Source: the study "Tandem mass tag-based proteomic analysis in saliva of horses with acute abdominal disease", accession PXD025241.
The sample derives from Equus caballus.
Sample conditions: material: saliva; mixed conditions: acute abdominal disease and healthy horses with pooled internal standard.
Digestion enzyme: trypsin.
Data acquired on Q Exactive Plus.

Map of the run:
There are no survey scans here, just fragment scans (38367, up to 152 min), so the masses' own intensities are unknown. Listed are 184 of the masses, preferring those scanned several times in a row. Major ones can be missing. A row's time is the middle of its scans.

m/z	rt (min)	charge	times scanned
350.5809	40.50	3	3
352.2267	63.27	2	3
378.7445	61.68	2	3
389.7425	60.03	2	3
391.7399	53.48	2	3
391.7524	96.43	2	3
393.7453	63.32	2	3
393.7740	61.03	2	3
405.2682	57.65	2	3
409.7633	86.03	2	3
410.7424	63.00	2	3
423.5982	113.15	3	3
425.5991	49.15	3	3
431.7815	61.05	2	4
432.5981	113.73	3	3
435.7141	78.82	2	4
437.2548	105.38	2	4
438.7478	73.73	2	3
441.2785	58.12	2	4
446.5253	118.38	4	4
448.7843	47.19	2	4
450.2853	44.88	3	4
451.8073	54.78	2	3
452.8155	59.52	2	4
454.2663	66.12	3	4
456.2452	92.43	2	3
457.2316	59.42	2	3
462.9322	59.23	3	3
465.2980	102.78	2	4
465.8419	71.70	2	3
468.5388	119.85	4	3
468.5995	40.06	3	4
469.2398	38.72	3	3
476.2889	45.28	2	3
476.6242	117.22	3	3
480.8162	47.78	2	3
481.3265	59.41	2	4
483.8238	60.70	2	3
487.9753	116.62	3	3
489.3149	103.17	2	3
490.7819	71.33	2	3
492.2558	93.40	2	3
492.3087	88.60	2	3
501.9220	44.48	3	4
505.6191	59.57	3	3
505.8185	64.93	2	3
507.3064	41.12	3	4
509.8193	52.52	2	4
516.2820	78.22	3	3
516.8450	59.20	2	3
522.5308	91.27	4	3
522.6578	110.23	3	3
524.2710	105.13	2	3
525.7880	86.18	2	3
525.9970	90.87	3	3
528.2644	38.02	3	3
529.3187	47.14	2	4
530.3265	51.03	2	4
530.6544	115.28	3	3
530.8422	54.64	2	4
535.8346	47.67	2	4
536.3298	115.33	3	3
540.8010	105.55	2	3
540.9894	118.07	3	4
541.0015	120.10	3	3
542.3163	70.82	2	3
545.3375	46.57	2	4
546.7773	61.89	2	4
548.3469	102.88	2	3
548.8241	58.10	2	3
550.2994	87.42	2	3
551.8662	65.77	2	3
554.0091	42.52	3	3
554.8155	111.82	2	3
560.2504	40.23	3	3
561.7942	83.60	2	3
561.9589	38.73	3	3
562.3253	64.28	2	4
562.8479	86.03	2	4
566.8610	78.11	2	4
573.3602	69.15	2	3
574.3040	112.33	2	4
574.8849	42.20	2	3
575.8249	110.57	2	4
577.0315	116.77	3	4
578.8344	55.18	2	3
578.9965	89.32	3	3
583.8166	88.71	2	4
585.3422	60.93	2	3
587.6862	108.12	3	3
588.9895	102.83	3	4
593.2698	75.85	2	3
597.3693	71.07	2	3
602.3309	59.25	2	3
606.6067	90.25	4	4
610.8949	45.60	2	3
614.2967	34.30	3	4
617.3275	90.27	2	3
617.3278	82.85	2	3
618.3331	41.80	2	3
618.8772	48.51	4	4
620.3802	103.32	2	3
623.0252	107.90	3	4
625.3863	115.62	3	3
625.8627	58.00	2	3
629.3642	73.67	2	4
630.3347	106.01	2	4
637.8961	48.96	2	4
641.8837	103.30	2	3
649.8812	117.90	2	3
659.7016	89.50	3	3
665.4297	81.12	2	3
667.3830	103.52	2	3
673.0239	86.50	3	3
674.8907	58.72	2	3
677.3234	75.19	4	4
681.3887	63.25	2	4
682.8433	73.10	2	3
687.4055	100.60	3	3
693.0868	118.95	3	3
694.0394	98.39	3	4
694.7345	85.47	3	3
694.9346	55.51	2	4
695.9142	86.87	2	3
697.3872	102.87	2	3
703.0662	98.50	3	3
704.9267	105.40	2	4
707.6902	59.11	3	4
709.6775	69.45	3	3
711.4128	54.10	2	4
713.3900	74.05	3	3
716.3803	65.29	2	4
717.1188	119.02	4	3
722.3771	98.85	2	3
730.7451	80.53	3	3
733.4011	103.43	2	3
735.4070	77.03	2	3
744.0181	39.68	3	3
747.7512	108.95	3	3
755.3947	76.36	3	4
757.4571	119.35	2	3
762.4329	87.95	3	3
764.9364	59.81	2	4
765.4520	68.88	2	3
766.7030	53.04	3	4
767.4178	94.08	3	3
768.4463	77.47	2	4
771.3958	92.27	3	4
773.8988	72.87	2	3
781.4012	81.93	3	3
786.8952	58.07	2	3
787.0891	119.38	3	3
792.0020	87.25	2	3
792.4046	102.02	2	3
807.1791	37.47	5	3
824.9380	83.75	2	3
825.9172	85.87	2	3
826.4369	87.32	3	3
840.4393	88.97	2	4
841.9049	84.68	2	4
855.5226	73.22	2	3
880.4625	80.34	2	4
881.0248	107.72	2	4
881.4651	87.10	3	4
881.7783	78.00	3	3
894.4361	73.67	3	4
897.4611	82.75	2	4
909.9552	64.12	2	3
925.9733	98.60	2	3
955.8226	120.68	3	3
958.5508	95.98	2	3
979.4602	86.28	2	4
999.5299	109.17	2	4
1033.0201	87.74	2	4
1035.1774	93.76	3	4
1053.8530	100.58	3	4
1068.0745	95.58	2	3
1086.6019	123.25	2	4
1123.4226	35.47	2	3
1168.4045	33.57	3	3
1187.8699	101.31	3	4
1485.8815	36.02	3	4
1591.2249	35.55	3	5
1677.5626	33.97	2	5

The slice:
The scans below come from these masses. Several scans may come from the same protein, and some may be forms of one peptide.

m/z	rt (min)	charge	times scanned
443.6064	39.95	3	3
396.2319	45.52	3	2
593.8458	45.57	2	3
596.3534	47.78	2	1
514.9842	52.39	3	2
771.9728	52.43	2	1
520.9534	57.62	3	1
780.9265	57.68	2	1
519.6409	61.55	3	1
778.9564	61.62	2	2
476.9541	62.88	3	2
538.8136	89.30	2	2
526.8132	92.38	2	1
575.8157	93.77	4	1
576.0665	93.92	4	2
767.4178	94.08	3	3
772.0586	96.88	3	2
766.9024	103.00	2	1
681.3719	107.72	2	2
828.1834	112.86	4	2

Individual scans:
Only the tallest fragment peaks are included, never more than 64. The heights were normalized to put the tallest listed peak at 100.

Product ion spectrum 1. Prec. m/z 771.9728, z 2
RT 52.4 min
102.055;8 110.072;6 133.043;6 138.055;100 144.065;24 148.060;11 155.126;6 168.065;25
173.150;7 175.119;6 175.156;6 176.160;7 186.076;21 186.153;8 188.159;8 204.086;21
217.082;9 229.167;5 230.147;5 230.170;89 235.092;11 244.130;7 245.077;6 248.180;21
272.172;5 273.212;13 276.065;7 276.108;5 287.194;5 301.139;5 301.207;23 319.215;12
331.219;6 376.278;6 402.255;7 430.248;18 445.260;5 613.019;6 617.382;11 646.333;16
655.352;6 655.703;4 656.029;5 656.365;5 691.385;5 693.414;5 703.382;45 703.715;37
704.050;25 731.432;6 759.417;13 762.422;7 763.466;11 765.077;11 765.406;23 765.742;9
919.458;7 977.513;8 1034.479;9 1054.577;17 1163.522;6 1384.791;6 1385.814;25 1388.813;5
Potential peptides:
- [+229.1629]-TISK[+229.1629]PTGQPR (tentative)
From: a variant or close relative of Immunoglobulin heavy constant mu (IGHM, H9GZQ9), if the peptide is right
Interpreted peaks: {"230.17": "cleaved tag", "763.47": "precursor-NH3^2+", "655.35": "y6", "175.12": "y1", "331.22": "b1", "272.17": "y2"}

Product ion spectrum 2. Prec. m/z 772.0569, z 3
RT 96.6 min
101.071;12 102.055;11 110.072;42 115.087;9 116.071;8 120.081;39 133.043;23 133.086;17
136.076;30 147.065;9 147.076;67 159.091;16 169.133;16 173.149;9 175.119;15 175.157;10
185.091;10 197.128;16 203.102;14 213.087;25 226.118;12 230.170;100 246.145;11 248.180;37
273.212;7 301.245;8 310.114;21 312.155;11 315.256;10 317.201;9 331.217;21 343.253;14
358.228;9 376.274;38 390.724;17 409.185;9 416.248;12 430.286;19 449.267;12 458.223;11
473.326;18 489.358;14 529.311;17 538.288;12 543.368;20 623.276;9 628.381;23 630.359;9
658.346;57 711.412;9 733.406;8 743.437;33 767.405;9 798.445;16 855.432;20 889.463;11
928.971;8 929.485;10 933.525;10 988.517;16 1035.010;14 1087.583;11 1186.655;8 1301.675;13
Potential peptides:
- [+229.1629]-TPTVTC[+57.0215]VVVDVGHDFPDVQ (firm)
From: a variant or close relative of Immunoglobulin heavy constant mu (IGHM, H9GZQ9)
Interpreted peaks: {"230.17": "cleaved tag", "147.08": "y1", "110.07": "imm H", "120.08": "imm F", "133.04": "imm C(cam)", "628.38": "b4", "331.22": "b1", "310.11": "int(GHD)", "855.43": "b14^2+", "529.31": "b3", "988.52": "b7", "1035.01": "b17^2+", "1301.68": "b10", "101.07": "imm Q", "312.16": "int(PDV)", "1087.58": "b8", "458.22": "y4", "246.15": "y2", "889.46": "b6", "711.41": "b5-H2O", "1186.66": "b9", "928.97": "b15^2+"}

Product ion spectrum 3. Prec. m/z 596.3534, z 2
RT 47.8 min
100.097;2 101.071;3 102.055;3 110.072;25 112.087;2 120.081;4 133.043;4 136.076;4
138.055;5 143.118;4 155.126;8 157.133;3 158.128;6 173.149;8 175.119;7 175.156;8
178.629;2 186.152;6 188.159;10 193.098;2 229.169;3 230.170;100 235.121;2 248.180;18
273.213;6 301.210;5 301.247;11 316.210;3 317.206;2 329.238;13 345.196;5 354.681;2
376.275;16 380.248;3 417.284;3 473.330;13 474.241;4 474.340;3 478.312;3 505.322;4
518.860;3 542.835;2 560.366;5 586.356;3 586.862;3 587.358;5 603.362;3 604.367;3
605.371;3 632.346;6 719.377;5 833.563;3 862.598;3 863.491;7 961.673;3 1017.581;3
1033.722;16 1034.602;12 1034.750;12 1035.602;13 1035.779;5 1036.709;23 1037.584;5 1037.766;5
Potential peptides: no reliable match

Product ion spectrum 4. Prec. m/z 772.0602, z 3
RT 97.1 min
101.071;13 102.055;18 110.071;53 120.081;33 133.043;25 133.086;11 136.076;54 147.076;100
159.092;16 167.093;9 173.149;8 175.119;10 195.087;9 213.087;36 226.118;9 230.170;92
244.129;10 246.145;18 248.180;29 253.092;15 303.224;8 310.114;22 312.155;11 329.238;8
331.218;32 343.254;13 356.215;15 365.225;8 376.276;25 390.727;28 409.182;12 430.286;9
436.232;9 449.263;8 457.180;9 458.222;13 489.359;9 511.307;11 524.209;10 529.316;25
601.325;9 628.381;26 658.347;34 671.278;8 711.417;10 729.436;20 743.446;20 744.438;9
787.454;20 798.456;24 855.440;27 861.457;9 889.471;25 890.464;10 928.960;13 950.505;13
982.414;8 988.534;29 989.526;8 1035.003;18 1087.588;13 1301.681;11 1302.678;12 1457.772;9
The same precursor as scan 2. Shared peaks include that scan's b8, b10, b14^2+, b15^2+, b17^2+, y1, y2 and y4.
Potential peptides:
- [+229.1629]-TPTVTC[+57.0215]VVVDVGHDFPDVQ (firm)
From: a variant or close relative of Immunoglobulin heavy constant mu (IGHM, H9GZQ9)
Interpreted peaks: {"147.08": "y1", "230.17": "cleaved tag", "110.07": "imm H", "120.08": "imm F", "331.22": "b1", "988.53": "b7", "855.44": "b14^2+", "628.38": "b4", "529.32": "b3", "133.04": "imm C(cam)", "889.47": "b6", "310.11": "int(GHD)", "729.44": "b5", "246.15": "y2", "1035.00": "b17^2+", "928.96": "b15^2+", "458.22": "y4", "101.07": "imm Q", "1087.59": "b8", "1302.68": "b10 13C", "409.18": "int(DVGH)", "511.31": "b3-H2O", "312.16": "int(PDV)", "1301.68": "b10", "711.42": "b5-H2O", "457.18": "int(GHDF)", "1457.77": "b12", "303.22": "a1"}

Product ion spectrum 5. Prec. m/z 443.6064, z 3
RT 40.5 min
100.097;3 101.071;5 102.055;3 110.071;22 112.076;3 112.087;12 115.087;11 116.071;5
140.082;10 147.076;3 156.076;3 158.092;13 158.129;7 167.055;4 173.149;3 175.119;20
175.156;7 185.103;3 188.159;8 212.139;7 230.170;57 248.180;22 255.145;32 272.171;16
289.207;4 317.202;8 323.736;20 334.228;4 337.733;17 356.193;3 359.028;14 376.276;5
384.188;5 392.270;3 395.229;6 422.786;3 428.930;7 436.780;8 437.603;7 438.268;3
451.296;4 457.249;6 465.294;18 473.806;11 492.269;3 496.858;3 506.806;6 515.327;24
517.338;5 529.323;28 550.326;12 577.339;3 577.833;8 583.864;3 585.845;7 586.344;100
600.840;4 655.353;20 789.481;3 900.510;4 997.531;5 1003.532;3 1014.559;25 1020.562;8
Potential peptides:
- [+229.1629]-SK[+229.1629]PTGQPR (firm)
From: a variant or close relative of Immunoglobulin heavy constant mu (IGHM, H9GZQ9)
Interpreted peaks: {"230.17": "cleaved tag", "255.15": "y2-NH3", "529.32": "b6^2+", "175.12": "y1", "655.35": "y6", "465.29": "b5^2+", "337.73": "b2^2+", "272.17": "y2", "158.09": "y1-NH3", "112.09": "imm R-NH3", "317.20": "b1", "436.78": "b4^2+", "437.60": "precursor-H2O^3+", "506.81": "y7^2+", "457.25": "y4", "101.07": "imm Q", "384.19": "int(PTGQ)", "289.21": "a1"}

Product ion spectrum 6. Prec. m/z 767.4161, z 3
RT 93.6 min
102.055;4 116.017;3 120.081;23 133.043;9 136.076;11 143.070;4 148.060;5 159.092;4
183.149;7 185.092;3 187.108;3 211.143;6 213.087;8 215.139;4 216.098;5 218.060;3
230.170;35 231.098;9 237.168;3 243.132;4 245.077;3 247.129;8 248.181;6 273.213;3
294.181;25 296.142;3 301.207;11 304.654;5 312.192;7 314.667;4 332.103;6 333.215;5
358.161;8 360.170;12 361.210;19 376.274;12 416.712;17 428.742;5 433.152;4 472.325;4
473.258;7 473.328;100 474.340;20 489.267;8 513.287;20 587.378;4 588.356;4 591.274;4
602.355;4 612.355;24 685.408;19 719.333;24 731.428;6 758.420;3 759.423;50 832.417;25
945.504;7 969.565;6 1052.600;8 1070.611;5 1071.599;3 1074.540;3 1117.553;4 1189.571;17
Potential peptides:
- [+229.1629]-APDVFPLTIC[+57.0215]GNTPDPK[+229.1629] (firm)
From: Immunoglobulin heavy constant mu (IGHM, H9GZQ9)
Interpreted peaks: {"473.33": "y2", "759.42": "b5", "230.17": "cleaved tag", "294.18": "int(PLT-H2O)", "612.36": "b4", "120.08": "imm F", "513.29": "b3", "685.41": "y4", "376.27": "y1", "301.21": "b1", "133.04": "imm C(cam)", "1052.60": "b8-H2O", "213.09": "int(PD)", "312.19": "int(PLT)", "183.15": "int(PL-CO)", "731.43": "a5", "969.57": "b7", "211.14": "int(PL)", "332.10": "int(C[+57.0215]GN)", "1070.61": "b8", "216.10": "int(NT)", "588.36": "y3", "215.14": "int(LT)", "1117.55": "y8", "433.15": "int(C[+57.0215]GNT)", "185.09": "int(PD-CO)", "273.21": "a1", "218.06": "int(C[+57.0215]G)", "237.17": "y2^2+"}

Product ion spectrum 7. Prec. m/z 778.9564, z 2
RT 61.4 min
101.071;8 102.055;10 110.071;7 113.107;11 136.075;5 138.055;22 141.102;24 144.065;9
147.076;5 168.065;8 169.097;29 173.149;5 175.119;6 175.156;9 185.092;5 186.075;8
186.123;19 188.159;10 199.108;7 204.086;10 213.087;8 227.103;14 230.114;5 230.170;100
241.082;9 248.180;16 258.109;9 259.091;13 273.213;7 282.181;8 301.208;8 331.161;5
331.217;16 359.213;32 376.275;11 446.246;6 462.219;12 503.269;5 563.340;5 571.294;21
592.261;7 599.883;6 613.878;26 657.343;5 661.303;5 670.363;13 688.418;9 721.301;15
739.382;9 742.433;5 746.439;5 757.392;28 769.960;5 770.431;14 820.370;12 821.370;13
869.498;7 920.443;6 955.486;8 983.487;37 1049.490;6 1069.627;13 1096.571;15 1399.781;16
Potential peptides:
- [+229.1629]-ESGPGLVK[+229.1629]PSQ (firm)
From: Immunoglobulin heavy constant mu (IGHM, H9GZQ9)
Interpreted peaks: {"230.17": "cleaved tag", "359.21": "b1", "613.88": "b8^2+", "331.22": "a1", "770.43": "b6", "102.06": "imm E", "688.42": "y4", "101.07": "imm Q", "869.50": "b7", "446.25": "b2", "657.34": "b5", "147.08": "y1", "331.16": "y3", "769.96": "precursor-H2O^2+", "742.43": "a6", "503.27": "b3"}

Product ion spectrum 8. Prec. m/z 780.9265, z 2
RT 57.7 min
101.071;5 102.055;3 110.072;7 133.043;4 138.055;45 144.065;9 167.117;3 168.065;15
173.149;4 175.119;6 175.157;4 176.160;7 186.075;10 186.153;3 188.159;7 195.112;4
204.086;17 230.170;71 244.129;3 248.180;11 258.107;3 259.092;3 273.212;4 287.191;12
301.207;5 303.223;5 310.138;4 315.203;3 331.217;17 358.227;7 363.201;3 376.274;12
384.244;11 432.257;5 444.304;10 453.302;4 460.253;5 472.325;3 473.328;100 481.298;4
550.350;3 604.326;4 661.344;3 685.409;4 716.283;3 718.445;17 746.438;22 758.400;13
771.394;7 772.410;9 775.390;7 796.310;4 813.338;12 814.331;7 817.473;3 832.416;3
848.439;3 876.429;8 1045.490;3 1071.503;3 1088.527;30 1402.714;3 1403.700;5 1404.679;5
Compared with scan 6, this peptide measures about 739.39 Da lighter. Recurring here: scan 6's y1, y2 and y4. Shifted by that mass: that scan's b8 to 331.22 (b1 here).
Potential peptides:
- [+229.1629]-TIC[+57.0215]GNTPDPK[+229.1629] (firm)
From: Immunoglobulin heavy constant mu (IGHM, H9GZQ9)
Interpreted peaks: {"473.33": "y2", "230.17": "cleaved tag", "1088.53": "b8", "331.22": "b1", "376.27": "y1", "444.30": "b2", "772.41": "precursor-NH3^2+", "876.43": "b6", "775.39": "b5", "303.22": "a1", "685.41": "y4", "604.33": "b3", "133.04": "imm C(cam)", "310.14": "int(PDP)", "661.34": "b4", "1071.50": "b8-NH3"}

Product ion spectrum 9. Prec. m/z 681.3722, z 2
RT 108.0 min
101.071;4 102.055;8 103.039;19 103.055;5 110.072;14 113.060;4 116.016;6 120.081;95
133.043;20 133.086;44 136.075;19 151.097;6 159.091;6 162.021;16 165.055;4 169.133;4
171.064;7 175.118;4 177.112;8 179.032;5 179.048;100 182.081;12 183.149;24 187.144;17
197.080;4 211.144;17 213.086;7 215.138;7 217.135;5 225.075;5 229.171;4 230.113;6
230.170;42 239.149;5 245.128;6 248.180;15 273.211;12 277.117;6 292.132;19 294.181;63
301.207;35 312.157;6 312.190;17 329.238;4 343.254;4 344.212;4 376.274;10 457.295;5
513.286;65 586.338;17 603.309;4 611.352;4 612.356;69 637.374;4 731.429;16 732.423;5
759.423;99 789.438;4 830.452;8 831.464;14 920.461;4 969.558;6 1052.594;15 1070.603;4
Against scan 6, this peptide measures about 938.50 Da lighter. The peaks in common include scan 6's b1, b3, b4, b5, b7 and b8.
Potential peptides:
- [+229.1629]-APDVFPLTIC[+57.0215] (firm)
From: Immunoglobulin heavy constant mu (IGHM, H9GZQ9)
Interpreted peaks: {"179.05": "y1", "759.42": "b5", "120.08": "imm F", "612.36": "b4", "513.29": "b3", "294.18": "int(PLT-H2O)", "230.17": "cleaved tag", "301.21": "b1", "183.15": "int(PL-CO)", "133.04": "imm C(cam)", "292.13": "y2", "187.14": "int(LT-CO)", "312.19": "int(PLT)", "211.14": "int(PL)", "731.43": "a5", "1052.59": "b8-H2O", "273.21": "a1", "215.14": "int(LT)", "213.09": "int(PD)", "969.56": "b7", "312.16": "int(PDV)", "245.13": "int(FP)", "217.14": "int(FP-CO)", "1070.60": "b8", "603.31": "y5"}

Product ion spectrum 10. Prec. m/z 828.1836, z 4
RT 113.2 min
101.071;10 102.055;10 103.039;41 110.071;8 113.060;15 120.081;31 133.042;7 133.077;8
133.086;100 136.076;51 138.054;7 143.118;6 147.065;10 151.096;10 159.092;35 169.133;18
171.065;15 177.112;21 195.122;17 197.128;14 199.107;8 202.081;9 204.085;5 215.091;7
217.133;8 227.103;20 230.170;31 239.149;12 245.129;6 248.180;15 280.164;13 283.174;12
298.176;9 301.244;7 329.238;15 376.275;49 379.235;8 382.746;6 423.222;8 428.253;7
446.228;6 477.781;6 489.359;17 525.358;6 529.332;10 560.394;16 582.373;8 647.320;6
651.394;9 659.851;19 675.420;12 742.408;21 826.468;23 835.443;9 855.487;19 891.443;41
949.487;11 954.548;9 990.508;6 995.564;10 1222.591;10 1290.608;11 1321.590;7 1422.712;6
Potential peptides:
- [+229.1629]-VPVGC[+57.0215]LVSNYFPEPVTVSWNC[+57.0215]DALK[+229.1629] (firm)
From: Immunoglobulin heavy constant mu (IGHM, H9GZQ9)
Interpreted peaks: {"136.08": "imm Y", "376.28": "y1", "159.09": "imm W", "230.17": "cleaved tag", "120.08": "imm F", "742.41": "b5", "855.49": "b6", "489.36": "y2", "560.39": "y3", "329.24": "b1", "280.16": "int(PVT-H2O)", "675.42": "y4", "949.49": "y6", "1222.59": "y8", "102.06": "imm E", "298.18": "int(PVT)", "835.44": "y5", "954.55": "b7", "582.37": "b4", "423.22": "int(PEPV)", "133.04": "imm C(cam)", "301.24": "a1", "525.36": "b3", "1422.71": "y10"}

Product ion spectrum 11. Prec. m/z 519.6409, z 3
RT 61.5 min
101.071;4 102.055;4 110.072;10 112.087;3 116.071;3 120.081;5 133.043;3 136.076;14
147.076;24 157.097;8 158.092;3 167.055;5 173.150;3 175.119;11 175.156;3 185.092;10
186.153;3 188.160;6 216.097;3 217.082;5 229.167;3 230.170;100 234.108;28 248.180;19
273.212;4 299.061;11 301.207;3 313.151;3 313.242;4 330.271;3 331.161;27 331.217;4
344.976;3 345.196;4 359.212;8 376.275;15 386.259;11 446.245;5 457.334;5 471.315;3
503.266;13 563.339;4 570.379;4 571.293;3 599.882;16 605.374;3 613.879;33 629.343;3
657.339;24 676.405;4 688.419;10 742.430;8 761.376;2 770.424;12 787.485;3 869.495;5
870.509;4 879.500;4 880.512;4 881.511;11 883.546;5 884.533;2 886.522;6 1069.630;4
The same neutral mass as scan 7, in a different charge state and at about the same time. The peaks in common include scan 7's b3, b5, b6, b7, b8^2+, y1, y3 and y4.
Potential peptides:
- [+229.1629]-ESGPGLVK[+229.1629]PSQ (firm)
From: Immunoglobulin heavy constant mu (IGHM, H9GZQ9)
Interpreted peaks: {"230.17": "cleaved tag", "613.88": "b8^2+", "234.11": "y2", "331.16": "y3", "657.34": "b5", "147.08": "y1", "503.27": "b3", "770.42": "b6", "688.42": "y4", "359.21": "b1", "742.43": "a6", "217.08": "y2-NH3", "883.55": "y6-NH3", "869.50": "b7", "446.25": "b2", "101.07": "imm Q", "102.06": "imm E", "331.22": "a1", "313.15": "y3-H2O", "629.34": "a5", "787.49": "y5", "216.10": "y2-H2O"}

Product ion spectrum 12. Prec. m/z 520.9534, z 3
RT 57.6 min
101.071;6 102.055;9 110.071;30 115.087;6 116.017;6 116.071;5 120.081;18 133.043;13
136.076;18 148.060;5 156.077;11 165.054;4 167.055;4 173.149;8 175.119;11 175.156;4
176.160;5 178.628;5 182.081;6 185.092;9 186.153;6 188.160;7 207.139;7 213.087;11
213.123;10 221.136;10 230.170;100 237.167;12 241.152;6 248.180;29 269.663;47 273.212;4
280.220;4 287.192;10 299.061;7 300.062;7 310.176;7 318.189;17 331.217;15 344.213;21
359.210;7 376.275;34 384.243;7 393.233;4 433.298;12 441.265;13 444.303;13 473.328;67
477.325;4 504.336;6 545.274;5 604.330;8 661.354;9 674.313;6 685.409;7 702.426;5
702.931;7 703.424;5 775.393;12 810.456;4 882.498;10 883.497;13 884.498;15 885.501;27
The same neutral mass as scan 8, in a different charge state and at about the same time. Recurring here: that scan's b1, b2, b3, b4, b5, y1, y2 and y4.
Potential peptides:
- [+229.1629]-TIC[+57.0215]GNTPDPK[+229.1629] (firm)
From: Immunoglobulin heavy constant mu (IGHM, H9GZQ9)
Interpreted peaks: {"230.17": "cleaved tag", "473.33": "y2", "376.28": "y1", "331.22": "b1", "444.30": "b2", "133.04": "imm C(cam)", "775.39": "b5", "237.17": "y2^2+", "661.35": "b4", "604.33": "b3", "685.41": "y4"}

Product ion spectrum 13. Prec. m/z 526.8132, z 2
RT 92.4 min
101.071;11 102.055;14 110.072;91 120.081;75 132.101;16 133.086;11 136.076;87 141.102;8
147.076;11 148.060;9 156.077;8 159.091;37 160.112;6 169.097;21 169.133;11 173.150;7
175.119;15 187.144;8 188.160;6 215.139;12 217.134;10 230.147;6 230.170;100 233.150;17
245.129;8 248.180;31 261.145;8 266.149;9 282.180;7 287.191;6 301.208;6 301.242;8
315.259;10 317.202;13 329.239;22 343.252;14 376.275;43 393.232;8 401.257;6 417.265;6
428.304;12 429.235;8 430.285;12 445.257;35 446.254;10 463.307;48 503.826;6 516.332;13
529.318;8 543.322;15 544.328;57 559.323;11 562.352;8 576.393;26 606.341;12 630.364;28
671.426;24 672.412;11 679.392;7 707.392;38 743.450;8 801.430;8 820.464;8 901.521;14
Potential peptides:
- [+229.1629]-SQVYLTL (firm)
From: Immunoglobulin heavy constant mu (IGHM, H9GZQ9)
Interpreted peaks: {"230.17": "cleaved tag", "136.08": "imm Y", "544.33": "b3", "707.39": "b4", "445.26": "b2", "233.15": "y2", "132.10": "y1", "516.33": "a3", "317.20": "b1", "215.14": "y2-H2O", "101.07": "imm Q", "820.46": "b5", "679.39": "a4", "417.27": "a2"}

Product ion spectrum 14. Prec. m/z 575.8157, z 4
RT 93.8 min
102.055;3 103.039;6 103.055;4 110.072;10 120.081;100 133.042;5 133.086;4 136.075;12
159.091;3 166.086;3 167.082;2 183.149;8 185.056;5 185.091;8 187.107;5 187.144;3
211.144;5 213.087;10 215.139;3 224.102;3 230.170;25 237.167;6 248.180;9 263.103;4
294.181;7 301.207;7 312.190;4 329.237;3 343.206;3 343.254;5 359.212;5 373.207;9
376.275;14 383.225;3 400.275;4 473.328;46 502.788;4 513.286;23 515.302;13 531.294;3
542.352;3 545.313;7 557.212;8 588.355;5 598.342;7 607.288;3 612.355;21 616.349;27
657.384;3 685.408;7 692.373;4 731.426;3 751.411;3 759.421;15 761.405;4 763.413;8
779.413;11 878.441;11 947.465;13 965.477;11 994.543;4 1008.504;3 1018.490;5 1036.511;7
The same neutral mass as scan 6, in a different charge state and at about the same time. The peaks in common include scan 6's b3, b4, b5, y1, y2, y2^2+, y3 and y4.
Potential peptides:
- [+229.1629]-APDVFPLTIC[+57.0215]GNTPDPK[+229.1629] (firm)
From: Immunoglobulin heavy constant mu (IGHM, H9GZQ9)
Interpreted peaks: {"120.08": "imm F", "473.33": "y2", "230.17": "cleaved tag", "513.29": "b3", "612.36": "b4", "759.42": "b5", "376.28": "y1", "213.09": "int(PD)", "185.09": "int(PD-CO)", "183.15": "int(PL-CO)", "685.41": "y4", "301.21": "b1", "294.18": "int(PLT-H2O)", "237.17": "y2^2+", "133.04": "imm C(cam)", "588.36": "y3", "211.14": "int(PL)", "312.19": "int(PLT)", "731.43": "a5", "343.21": "y4^2+", "187.14": "int(LT-CO)", "215.14": "int(LT)"}

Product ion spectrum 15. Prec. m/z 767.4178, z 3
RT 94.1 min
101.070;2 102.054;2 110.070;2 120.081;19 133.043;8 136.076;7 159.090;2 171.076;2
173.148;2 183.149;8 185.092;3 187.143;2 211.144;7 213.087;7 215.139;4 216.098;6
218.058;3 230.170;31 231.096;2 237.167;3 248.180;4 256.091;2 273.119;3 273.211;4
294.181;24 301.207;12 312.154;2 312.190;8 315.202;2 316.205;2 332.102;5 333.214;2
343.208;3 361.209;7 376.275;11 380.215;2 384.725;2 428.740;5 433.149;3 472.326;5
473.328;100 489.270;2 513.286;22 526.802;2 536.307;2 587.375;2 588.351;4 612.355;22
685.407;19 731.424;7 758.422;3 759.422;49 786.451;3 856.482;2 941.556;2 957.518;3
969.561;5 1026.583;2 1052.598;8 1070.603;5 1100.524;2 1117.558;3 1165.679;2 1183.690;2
The same neutral mass as scan 14, in a different charge state and at about the same time. Recurring here: scan 14's b4, b5, y1, y2, y2^2+, y3, y4 and y4^2+.
Potential peptides:
- [+229.1629]-APDVFPLTIC[+57.0215]GNTPDPK[+229.1629] (firm)
From: Immunoglobulin heavy constant mu (IGHM, H9GZQ9)
Interpreted peaks: {"473.33": "y2", "759.42": "b5", "230.17": "cleaved tag", "294.18": "int(PLT-H2O)", "513.29": "b3", "612.36": "b4", "120.08": "imm F", "685.41": "y4", "301.21": "b1", "376.28": "y1", "1052.60": "b8-H2O", "312.19": "int(PLT)", "133.04": "imm C(cam)", "183.15": "int(PL-CO)", "213.09": "int(PD)", "731.42": "a5", "211.14": "int(PL)", "216.10": "int(NT)", "969.56": "b7", "332.10": "int(C[+57.0215]GN)", "1070.60": "b8", "273.21": "a1", "588.35": "y3", "215.14": "int(LT)", "185.09": "int(PD-CO)", "273.12": "int(GNT)", "786.45": "y5", "957.52": "y7", "433.15": "int(C[+57.0215]GNT)", "218.06": "int(C[+57.0215]G)", "1117.56": "y8", "237.17": "y2^2+", "343.21": "y4^2+", "1183.69": "b9", "1100.52": "y8-NH3", "187.14": "int(LT-CO)", "856.48": "b6", "384.73": "y5-H2O^2+", "1165.68": "b9-H2O", "312.15": "int(PDV)"}

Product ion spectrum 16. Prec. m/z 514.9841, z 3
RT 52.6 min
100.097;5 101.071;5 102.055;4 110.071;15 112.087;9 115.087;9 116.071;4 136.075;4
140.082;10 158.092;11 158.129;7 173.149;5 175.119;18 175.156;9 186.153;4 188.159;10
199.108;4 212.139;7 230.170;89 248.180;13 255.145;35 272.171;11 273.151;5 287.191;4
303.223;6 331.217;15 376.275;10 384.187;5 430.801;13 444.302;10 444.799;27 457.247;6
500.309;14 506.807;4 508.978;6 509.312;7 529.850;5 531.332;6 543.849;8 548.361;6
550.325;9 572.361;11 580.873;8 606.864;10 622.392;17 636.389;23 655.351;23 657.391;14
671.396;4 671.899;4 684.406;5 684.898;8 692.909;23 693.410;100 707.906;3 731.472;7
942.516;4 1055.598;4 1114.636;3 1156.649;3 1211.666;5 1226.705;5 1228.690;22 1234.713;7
Compared with scan 5, this peptide measures about 214.13 Da heavier. The peaks in common include that scan's y1, y2, y4, y6 and y7^2+. Shifted by that mass, divided by the ion's charge: scan 5's b1 to 531.33 (b3 here), b2^2+ to 444.80 (b4^2+ here), b4^2+ to 543.85 (b6^2+ here), b5^2+ to 572.36 (b7^2+ here), b6^2+ to 636.39 (b8^2+ here).
Potential peptides:
- [+229.1629]-TISK[+229.1629]PTGQPR (firm)
From: a variant or close relative of Immunoglobulin heavy constant mu (IGHM, H9GZQ9)
Interpreted peaks: {"230.17": "cleaved tag", "255.15": "y2-NH3", "444.80": "b4^2+", "655.35": "y6", "636.39": "b8^2+", "175.12": "y1", "331.22": "b1", "272.17": "y2", "572.36": "b7^2+", "158.09": "y1-NH3", "606.86": "y9^2+", "444.30": "b2", "112.09": "imm R-NH3", "550.33": "y8^2+", "543.85": "b6^2+", "509.31": "precursor-NH3^3+", "508.98": "precursor-H2O^3+", "303.22": "a1", "457.25": "y4", "531.33": "b3", "384.19": "int(PTGQ)", "101.07": "imm Q", "506.81": "y7^2+"}

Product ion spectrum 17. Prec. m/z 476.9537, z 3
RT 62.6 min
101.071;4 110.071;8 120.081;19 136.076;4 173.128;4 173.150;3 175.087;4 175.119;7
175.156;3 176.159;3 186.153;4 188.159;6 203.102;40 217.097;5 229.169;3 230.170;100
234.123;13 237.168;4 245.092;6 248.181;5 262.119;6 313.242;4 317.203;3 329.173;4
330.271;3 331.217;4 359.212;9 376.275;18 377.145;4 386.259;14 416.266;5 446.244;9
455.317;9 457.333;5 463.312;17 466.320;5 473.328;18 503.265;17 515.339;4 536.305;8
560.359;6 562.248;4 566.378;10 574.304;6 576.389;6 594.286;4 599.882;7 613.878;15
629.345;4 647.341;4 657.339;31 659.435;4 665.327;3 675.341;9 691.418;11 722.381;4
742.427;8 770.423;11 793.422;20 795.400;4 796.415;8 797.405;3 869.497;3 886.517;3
Compared with scan 7, this peptide measures about 128.06 Da lighter. The peaks in common include that scan's b1, b2, b3, b5, b6, b7 and b8^2+. Moved by the same mass: scan 7's y3 to 203.10 (y2 here), y4 to 560.36 (y3 here).
Potential peptides:
- [+229.1629]-ESGPGLVK[+229.1629]PS (firm)
From: Immunoglobulin heavy constant mu (IGHM, H9GZQ9)
Interpreted peaks: {"230.17": "cleaved tag", "203.10": "y2", "657.34": "b5", "503.27": "b3", "613.88": "b8^2+", "770.42": "b6", "446.24": "b2", "359.21": "b1", "742.43": "a6", "560.36": "y3", "629.35": "a5", "331.22": "a1", "869.50": "b7"}

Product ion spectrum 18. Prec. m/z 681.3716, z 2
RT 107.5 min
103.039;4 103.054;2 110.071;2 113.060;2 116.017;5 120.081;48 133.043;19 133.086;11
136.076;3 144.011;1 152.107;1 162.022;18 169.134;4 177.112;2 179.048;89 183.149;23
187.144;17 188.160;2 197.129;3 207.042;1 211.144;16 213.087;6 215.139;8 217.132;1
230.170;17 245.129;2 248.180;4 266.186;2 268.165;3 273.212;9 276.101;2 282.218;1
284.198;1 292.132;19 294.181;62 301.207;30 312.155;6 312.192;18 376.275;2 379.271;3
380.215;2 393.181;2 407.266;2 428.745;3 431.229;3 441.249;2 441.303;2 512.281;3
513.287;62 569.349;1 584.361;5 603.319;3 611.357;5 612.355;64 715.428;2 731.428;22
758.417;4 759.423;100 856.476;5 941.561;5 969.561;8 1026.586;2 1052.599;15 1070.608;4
Same precursor as scan 9. The peaks in common include that scan's b3, b4, b5, b7, b8, y1, y2 and y5.
Potential peptides:
- [+229.1629]-APDVFPLTIC[+57.0215] (firm)
From: Immunoglobulin heavy constant mu (IGHM, H9GZQ9)
Interpreted peaks: {"759.42": "b5", "179.05": "y1", "612.36": "b4", "513.29": "b3", "294.18": "int(PLT-H2O)", "120.08": "imm F", "301.21": "b1", "183.15": "int(PL-CO)", "731.43": "a5", "292.13": "y2", "133.04": "imm C(cam)", "312.19": "int(PLT)", "230.17": "cleaved tag", "187.14": "int(LT-CO)", "211.14": "int(PL)", "1052.60": "b8-H2O", "273.21": "a1", "215.14": "int(LT)", "969.56": "b7", "312.16": "int(PDV)", "213.09": "int(PD)", "584.36": "a4", "856.48": "b6", "941.56": "a7", "1070.61": "b8", "197.13": "int(LT-H2O)", "603.32": "y5", "393.18": "y3", "245.13": "int(FP)", "217.13": "int(FP-CO)"}

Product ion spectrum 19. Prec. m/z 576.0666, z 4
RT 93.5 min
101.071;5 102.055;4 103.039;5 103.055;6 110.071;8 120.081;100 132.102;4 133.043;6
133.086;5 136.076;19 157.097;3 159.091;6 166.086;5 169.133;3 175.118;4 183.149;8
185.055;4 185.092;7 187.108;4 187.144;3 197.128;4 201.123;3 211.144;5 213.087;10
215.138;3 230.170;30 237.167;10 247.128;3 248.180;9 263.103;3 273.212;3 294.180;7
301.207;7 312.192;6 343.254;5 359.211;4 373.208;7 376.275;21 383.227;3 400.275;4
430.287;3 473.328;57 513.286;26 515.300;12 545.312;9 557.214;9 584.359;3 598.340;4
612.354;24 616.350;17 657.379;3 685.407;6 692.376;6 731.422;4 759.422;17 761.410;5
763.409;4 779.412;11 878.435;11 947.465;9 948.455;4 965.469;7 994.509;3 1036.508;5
Potential peptides:
- [+229.1629]-APDVFPLTIC[+57.0215]GNTPDPK[+229.1629] via the M+1 peak (good)
From: Immunoglobulin heavy constant mu (IGHM, H9GZQ9)
Interpreted peaks: {"120.08": "imm F", "473.33": "y2", "230.17": "cleaved tag", "513.29": "b3", "612.35": "b4", "376.28": "y1", "759.42": "b5", "213.09": "int(PD)", "237.17": "y2^2+", "183.15": "int(PL-CO)", "294.18": "int(PLT-H2O)", "301.21": "b1", "185.09": "int(PD-CO)", "312.19": "int(PLT)", "133.04": "imm C(cam)", "685.41": "y4", "211.14": "int(PL)", "197.13": "int(LT-H2O)", "187.14": "int(LT-CO)", "273.21": "a1", "215.14": "int(LT)", "584.36": "a4"}

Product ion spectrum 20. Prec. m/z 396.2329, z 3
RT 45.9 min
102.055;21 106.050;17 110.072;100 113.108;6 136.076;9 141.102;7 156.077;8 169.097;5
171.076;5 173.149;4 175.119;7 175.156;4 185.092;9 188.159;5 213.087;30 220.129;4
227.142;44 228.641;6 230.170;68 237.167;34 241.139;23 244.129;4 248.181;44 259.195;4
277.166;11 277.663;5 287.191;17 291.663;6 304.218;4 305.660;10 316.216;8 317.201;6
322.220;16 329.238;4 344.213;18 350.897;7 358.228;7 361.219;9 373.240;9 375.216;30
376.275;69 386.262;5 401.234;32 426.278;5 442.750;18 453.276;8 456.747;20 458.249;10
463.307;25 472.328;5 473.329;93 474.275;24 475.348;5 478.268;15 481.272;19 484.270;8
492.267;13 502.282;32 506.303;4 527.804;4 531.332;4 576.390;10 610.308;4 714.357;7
Relative to scan 12, the neutral mass is about 374.16 Da lighter. Shared peaks include that scan's y1, y2 and y2^2+. Shifted by that mass: that scan's b4 to 287.19 (b1 here), b5 to 401.23 (b2 here).
Potential peptides:
- [+229.1629]-GNTPDPK[+229.1629] (good)
From: Immunoglobulin heavy constant mu (IGHM, H9GZQ9)
Interpreted peaks: {"473.33": "y2", "376.28": "y1", "230.17": "cleaved tag", "237.17": "y2^2+", "401.23": "b2", "502.28": "b3", "287.19": "b1", "373.24": "a2", "484.27": "b3-H2O", "714.36": "b5", "259.20": "a1"}

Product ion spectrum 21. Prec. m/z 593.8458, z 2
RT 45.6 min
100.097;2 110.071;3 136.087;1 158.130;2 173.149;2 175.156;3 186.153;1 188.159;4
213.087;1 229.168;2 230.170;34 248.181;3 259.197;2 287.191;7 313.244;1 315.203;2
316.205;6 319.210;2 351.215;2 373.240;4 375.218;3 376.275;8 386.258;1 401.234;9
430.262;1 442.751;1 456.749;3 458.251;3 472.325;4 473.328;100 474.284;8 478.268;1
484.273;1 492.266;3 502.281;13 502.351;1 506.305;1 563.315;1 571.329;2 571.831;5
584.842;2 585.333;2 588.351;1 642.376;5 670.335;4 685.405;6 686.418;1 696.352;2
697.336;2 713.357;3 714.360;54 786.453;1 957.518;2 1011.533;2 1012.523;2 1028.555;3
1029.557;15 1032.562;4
Same neutral mass as scan 20, in a different charge state and at about the same time. Recurring here: scan 20's b1, b2, b3, b5, y1 and y2.
Potential peptides:
- [+229.1629]-GNTPDPK[+229.1629] (firm)
From: Immunoglobulin heavy constant mu (IGHM, H9GZQ9)
Interpreted peaks: {"473.33": "y2", "714.36": "b5", "230.17": "cleaved tag", "502.28": "b3", "401.23": "b2", "376.28": "y1", "474.28": "a3", "287.19": "b1", "685.41": "y4", "373.24": "a2", "259.20": "a1", "584.84": "precursor-H2O^2+", "585.33": "precursor-NH3^2+", "696.35": "b5-H2O", "697.34": "b5-NH3", "571.33": "y3-NH3", "786.45": "y5", "484.27": "b3-H2O", "588.35": "y3", "213.09": "int(PD)"}

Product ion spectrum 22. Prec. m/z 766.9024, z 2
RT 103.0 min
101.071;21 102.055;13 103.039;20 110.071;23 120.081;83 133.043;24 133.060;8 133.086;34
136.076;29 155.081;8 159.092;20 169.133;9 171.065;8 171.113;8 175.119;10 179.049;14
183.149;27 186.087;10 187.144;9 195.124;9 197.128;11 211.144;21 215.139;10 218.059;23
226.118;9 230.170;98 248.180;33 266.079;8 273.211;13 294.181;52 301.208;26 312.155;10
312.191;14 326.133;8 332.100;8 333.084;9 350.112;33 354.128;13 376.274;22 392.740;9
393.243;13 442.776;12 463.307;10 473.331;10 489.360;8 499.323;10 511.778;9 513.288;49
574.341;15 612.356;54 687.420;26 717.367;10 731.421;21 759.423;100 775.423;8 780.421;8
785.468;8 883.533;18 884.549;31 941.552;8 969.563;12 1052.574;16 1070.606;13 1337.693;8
Relative to scan 9, this peptide measures about 171.06 Da heavier. The peaks in common include scan 9's b1, b3, b4, b5, b7 and b8. Moved by the same mass: that scan's y1 to 350.11 (y3 here).
Potential peptides:
- [+229.1629]-APDVFPLTIC[+57.0215]GN (firm)
From: Immunoglobulin heavy constant mu (IGHM, H9GZQ9)
Interpreted peaks: {"759.42": "b5", "230.17": "cleaved tag", "120.08": "imm F", "612.36": "b4", "294.18": "int(PLT-H2O)", "513.29": "b3", "350.11": "y3", "301.21": "b1", "133.04": "imm C(cam)", "312.19": "int(PLT)", "273.21": "a1", "1070.61": "b8", "969.56": "b7", "312.16": "int(PDV)", "333.08": "y3-NH3", "332.10": "y3-H2O", "133.06": "y1"}

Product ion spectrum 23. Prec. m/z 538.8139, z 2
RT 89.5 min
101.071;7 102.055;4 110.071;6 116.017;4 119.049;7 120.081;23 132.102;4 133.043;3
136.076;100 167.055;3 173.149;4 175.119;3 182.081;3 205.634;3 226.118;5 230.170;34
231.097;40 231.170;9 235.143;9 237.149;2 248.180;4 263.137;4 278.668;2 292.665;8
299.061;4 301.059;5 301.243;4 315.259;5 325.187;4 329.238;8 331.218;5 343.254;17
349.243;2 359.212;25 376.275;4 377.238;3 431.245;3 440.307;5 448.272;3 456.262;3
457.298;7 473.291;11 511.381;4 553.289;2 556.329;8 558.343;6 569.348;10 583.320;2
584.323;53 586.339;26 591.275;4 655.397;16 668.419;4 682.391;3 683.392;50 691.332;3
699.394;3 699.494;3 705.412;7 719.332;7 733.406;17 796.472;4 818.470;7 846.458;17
Potential peptides:
- [+229.1629]-EPQVYVL (good)
From: a variant or close relative of Immunoglobulin heavy constant mu (IGHM, H9GZQ9)
Interpreted peaks: {"136.08": "imm Y", "584.32": "b3", "683.39": "b4", "230.17": "cleaved tag", "359.21": "b1", "846.46": "b5", "655.40": "a4", "235.14": "int(VY-CO)", "231.17": "y2", "556.33": "a3", "101.07": "imm Q", "226.12": "int(PQ)", "331.22": "a1", "132.10": "y1", "263.14": "int(VY)", "325.19": "int(PQV)", "102.06": "imm E", "456.26": "b2"}

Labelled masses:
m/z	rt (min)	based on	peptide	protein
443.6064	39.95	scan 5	[+229.1629]-SK[+229.1629]PTGQPR	a variant or close relative of IGHM
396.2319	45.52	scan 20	[+229.1629]-GNTPDPK[+229.1629]	IGHM
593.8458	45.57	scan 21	[+229.1629]-GNTPDPK[+229.1629]	IGHM
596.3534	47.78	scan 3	unlabelled	-
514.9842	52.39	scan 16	[+229.1629]-TISK[+229.1629]PTGQPR	a variant or close relative of IGHM
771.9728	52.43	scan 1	[+229.1629]-TISK[+229.1629]PTGQPR (uncertain)	a variant or close relative of IGHM, if the peptide is right
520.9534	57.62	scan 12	[+229.1629]-TIC[+57.0215]GNTPDPK[+229.1629]	IGHM
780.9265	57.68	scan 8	[+229.1629]-TIC[+57.0215]GNTPDPK[+229.1629]	IGHM
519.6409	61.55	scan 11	[+229.1629]-ESGPGLVK[+229.1629]PSQ	IGHM
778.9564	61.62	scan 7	[+229.1629]-ESGPGLVK[+229.1629]PSQ	IGHM
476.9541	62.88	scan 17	[+229.1629]-ESGPGLVK[+229.1629]PS	IGHM
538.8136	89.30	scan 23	[+229.1629]-EPQVYVL	a variant or close relative of IGHM
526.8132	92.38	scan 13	[+229.1629]-SQVYLTL	IGHM
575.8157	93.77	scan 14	[+229.1629]-APDVFPLTIC[+57.0215]GNTPDPK[+229.1629]	IGHM
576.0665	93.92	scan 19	[+229.1629]-APDVFPLTIC[+57.0215]GNTPDPK[+229.1629] via the M+1 peak	IGHM
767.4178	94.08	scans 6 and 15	[+229.1629]-APDVFPLTIC[+57.0215]GNTPDPK[+229.1629]	IGHM
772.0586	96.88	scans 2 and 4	[+229.1629]-TPTVTC[+57.0215]VVVDVGHDFPDVQ	a variant or close relative of IGHM
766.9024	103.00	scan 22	[+229.1629]-APDVFPLTIC[+57.0215]GN	IGHM
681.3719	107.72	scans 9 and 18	[+229.1629]-APDVFPLTIC[+57.0215]	IGHM
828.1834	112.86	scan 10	[+229.1629]-VPVGC[+57.0215]LVSNYFPEPVTVSWNC[+57.0215]DALK[+229.1629]	IGHM

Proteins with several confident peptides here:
- Scans 2, 4, 5, 6, 7, 8, 9, 10, 11, 12, 13, 14, 15, 16, 17, 18, 19, 20, 21, 22 and 23: 13 peptides of Immunoglobulin heavy constant mu (IGHM, H9GZQ9) or of its close relatives. Scan 1 may belong here too.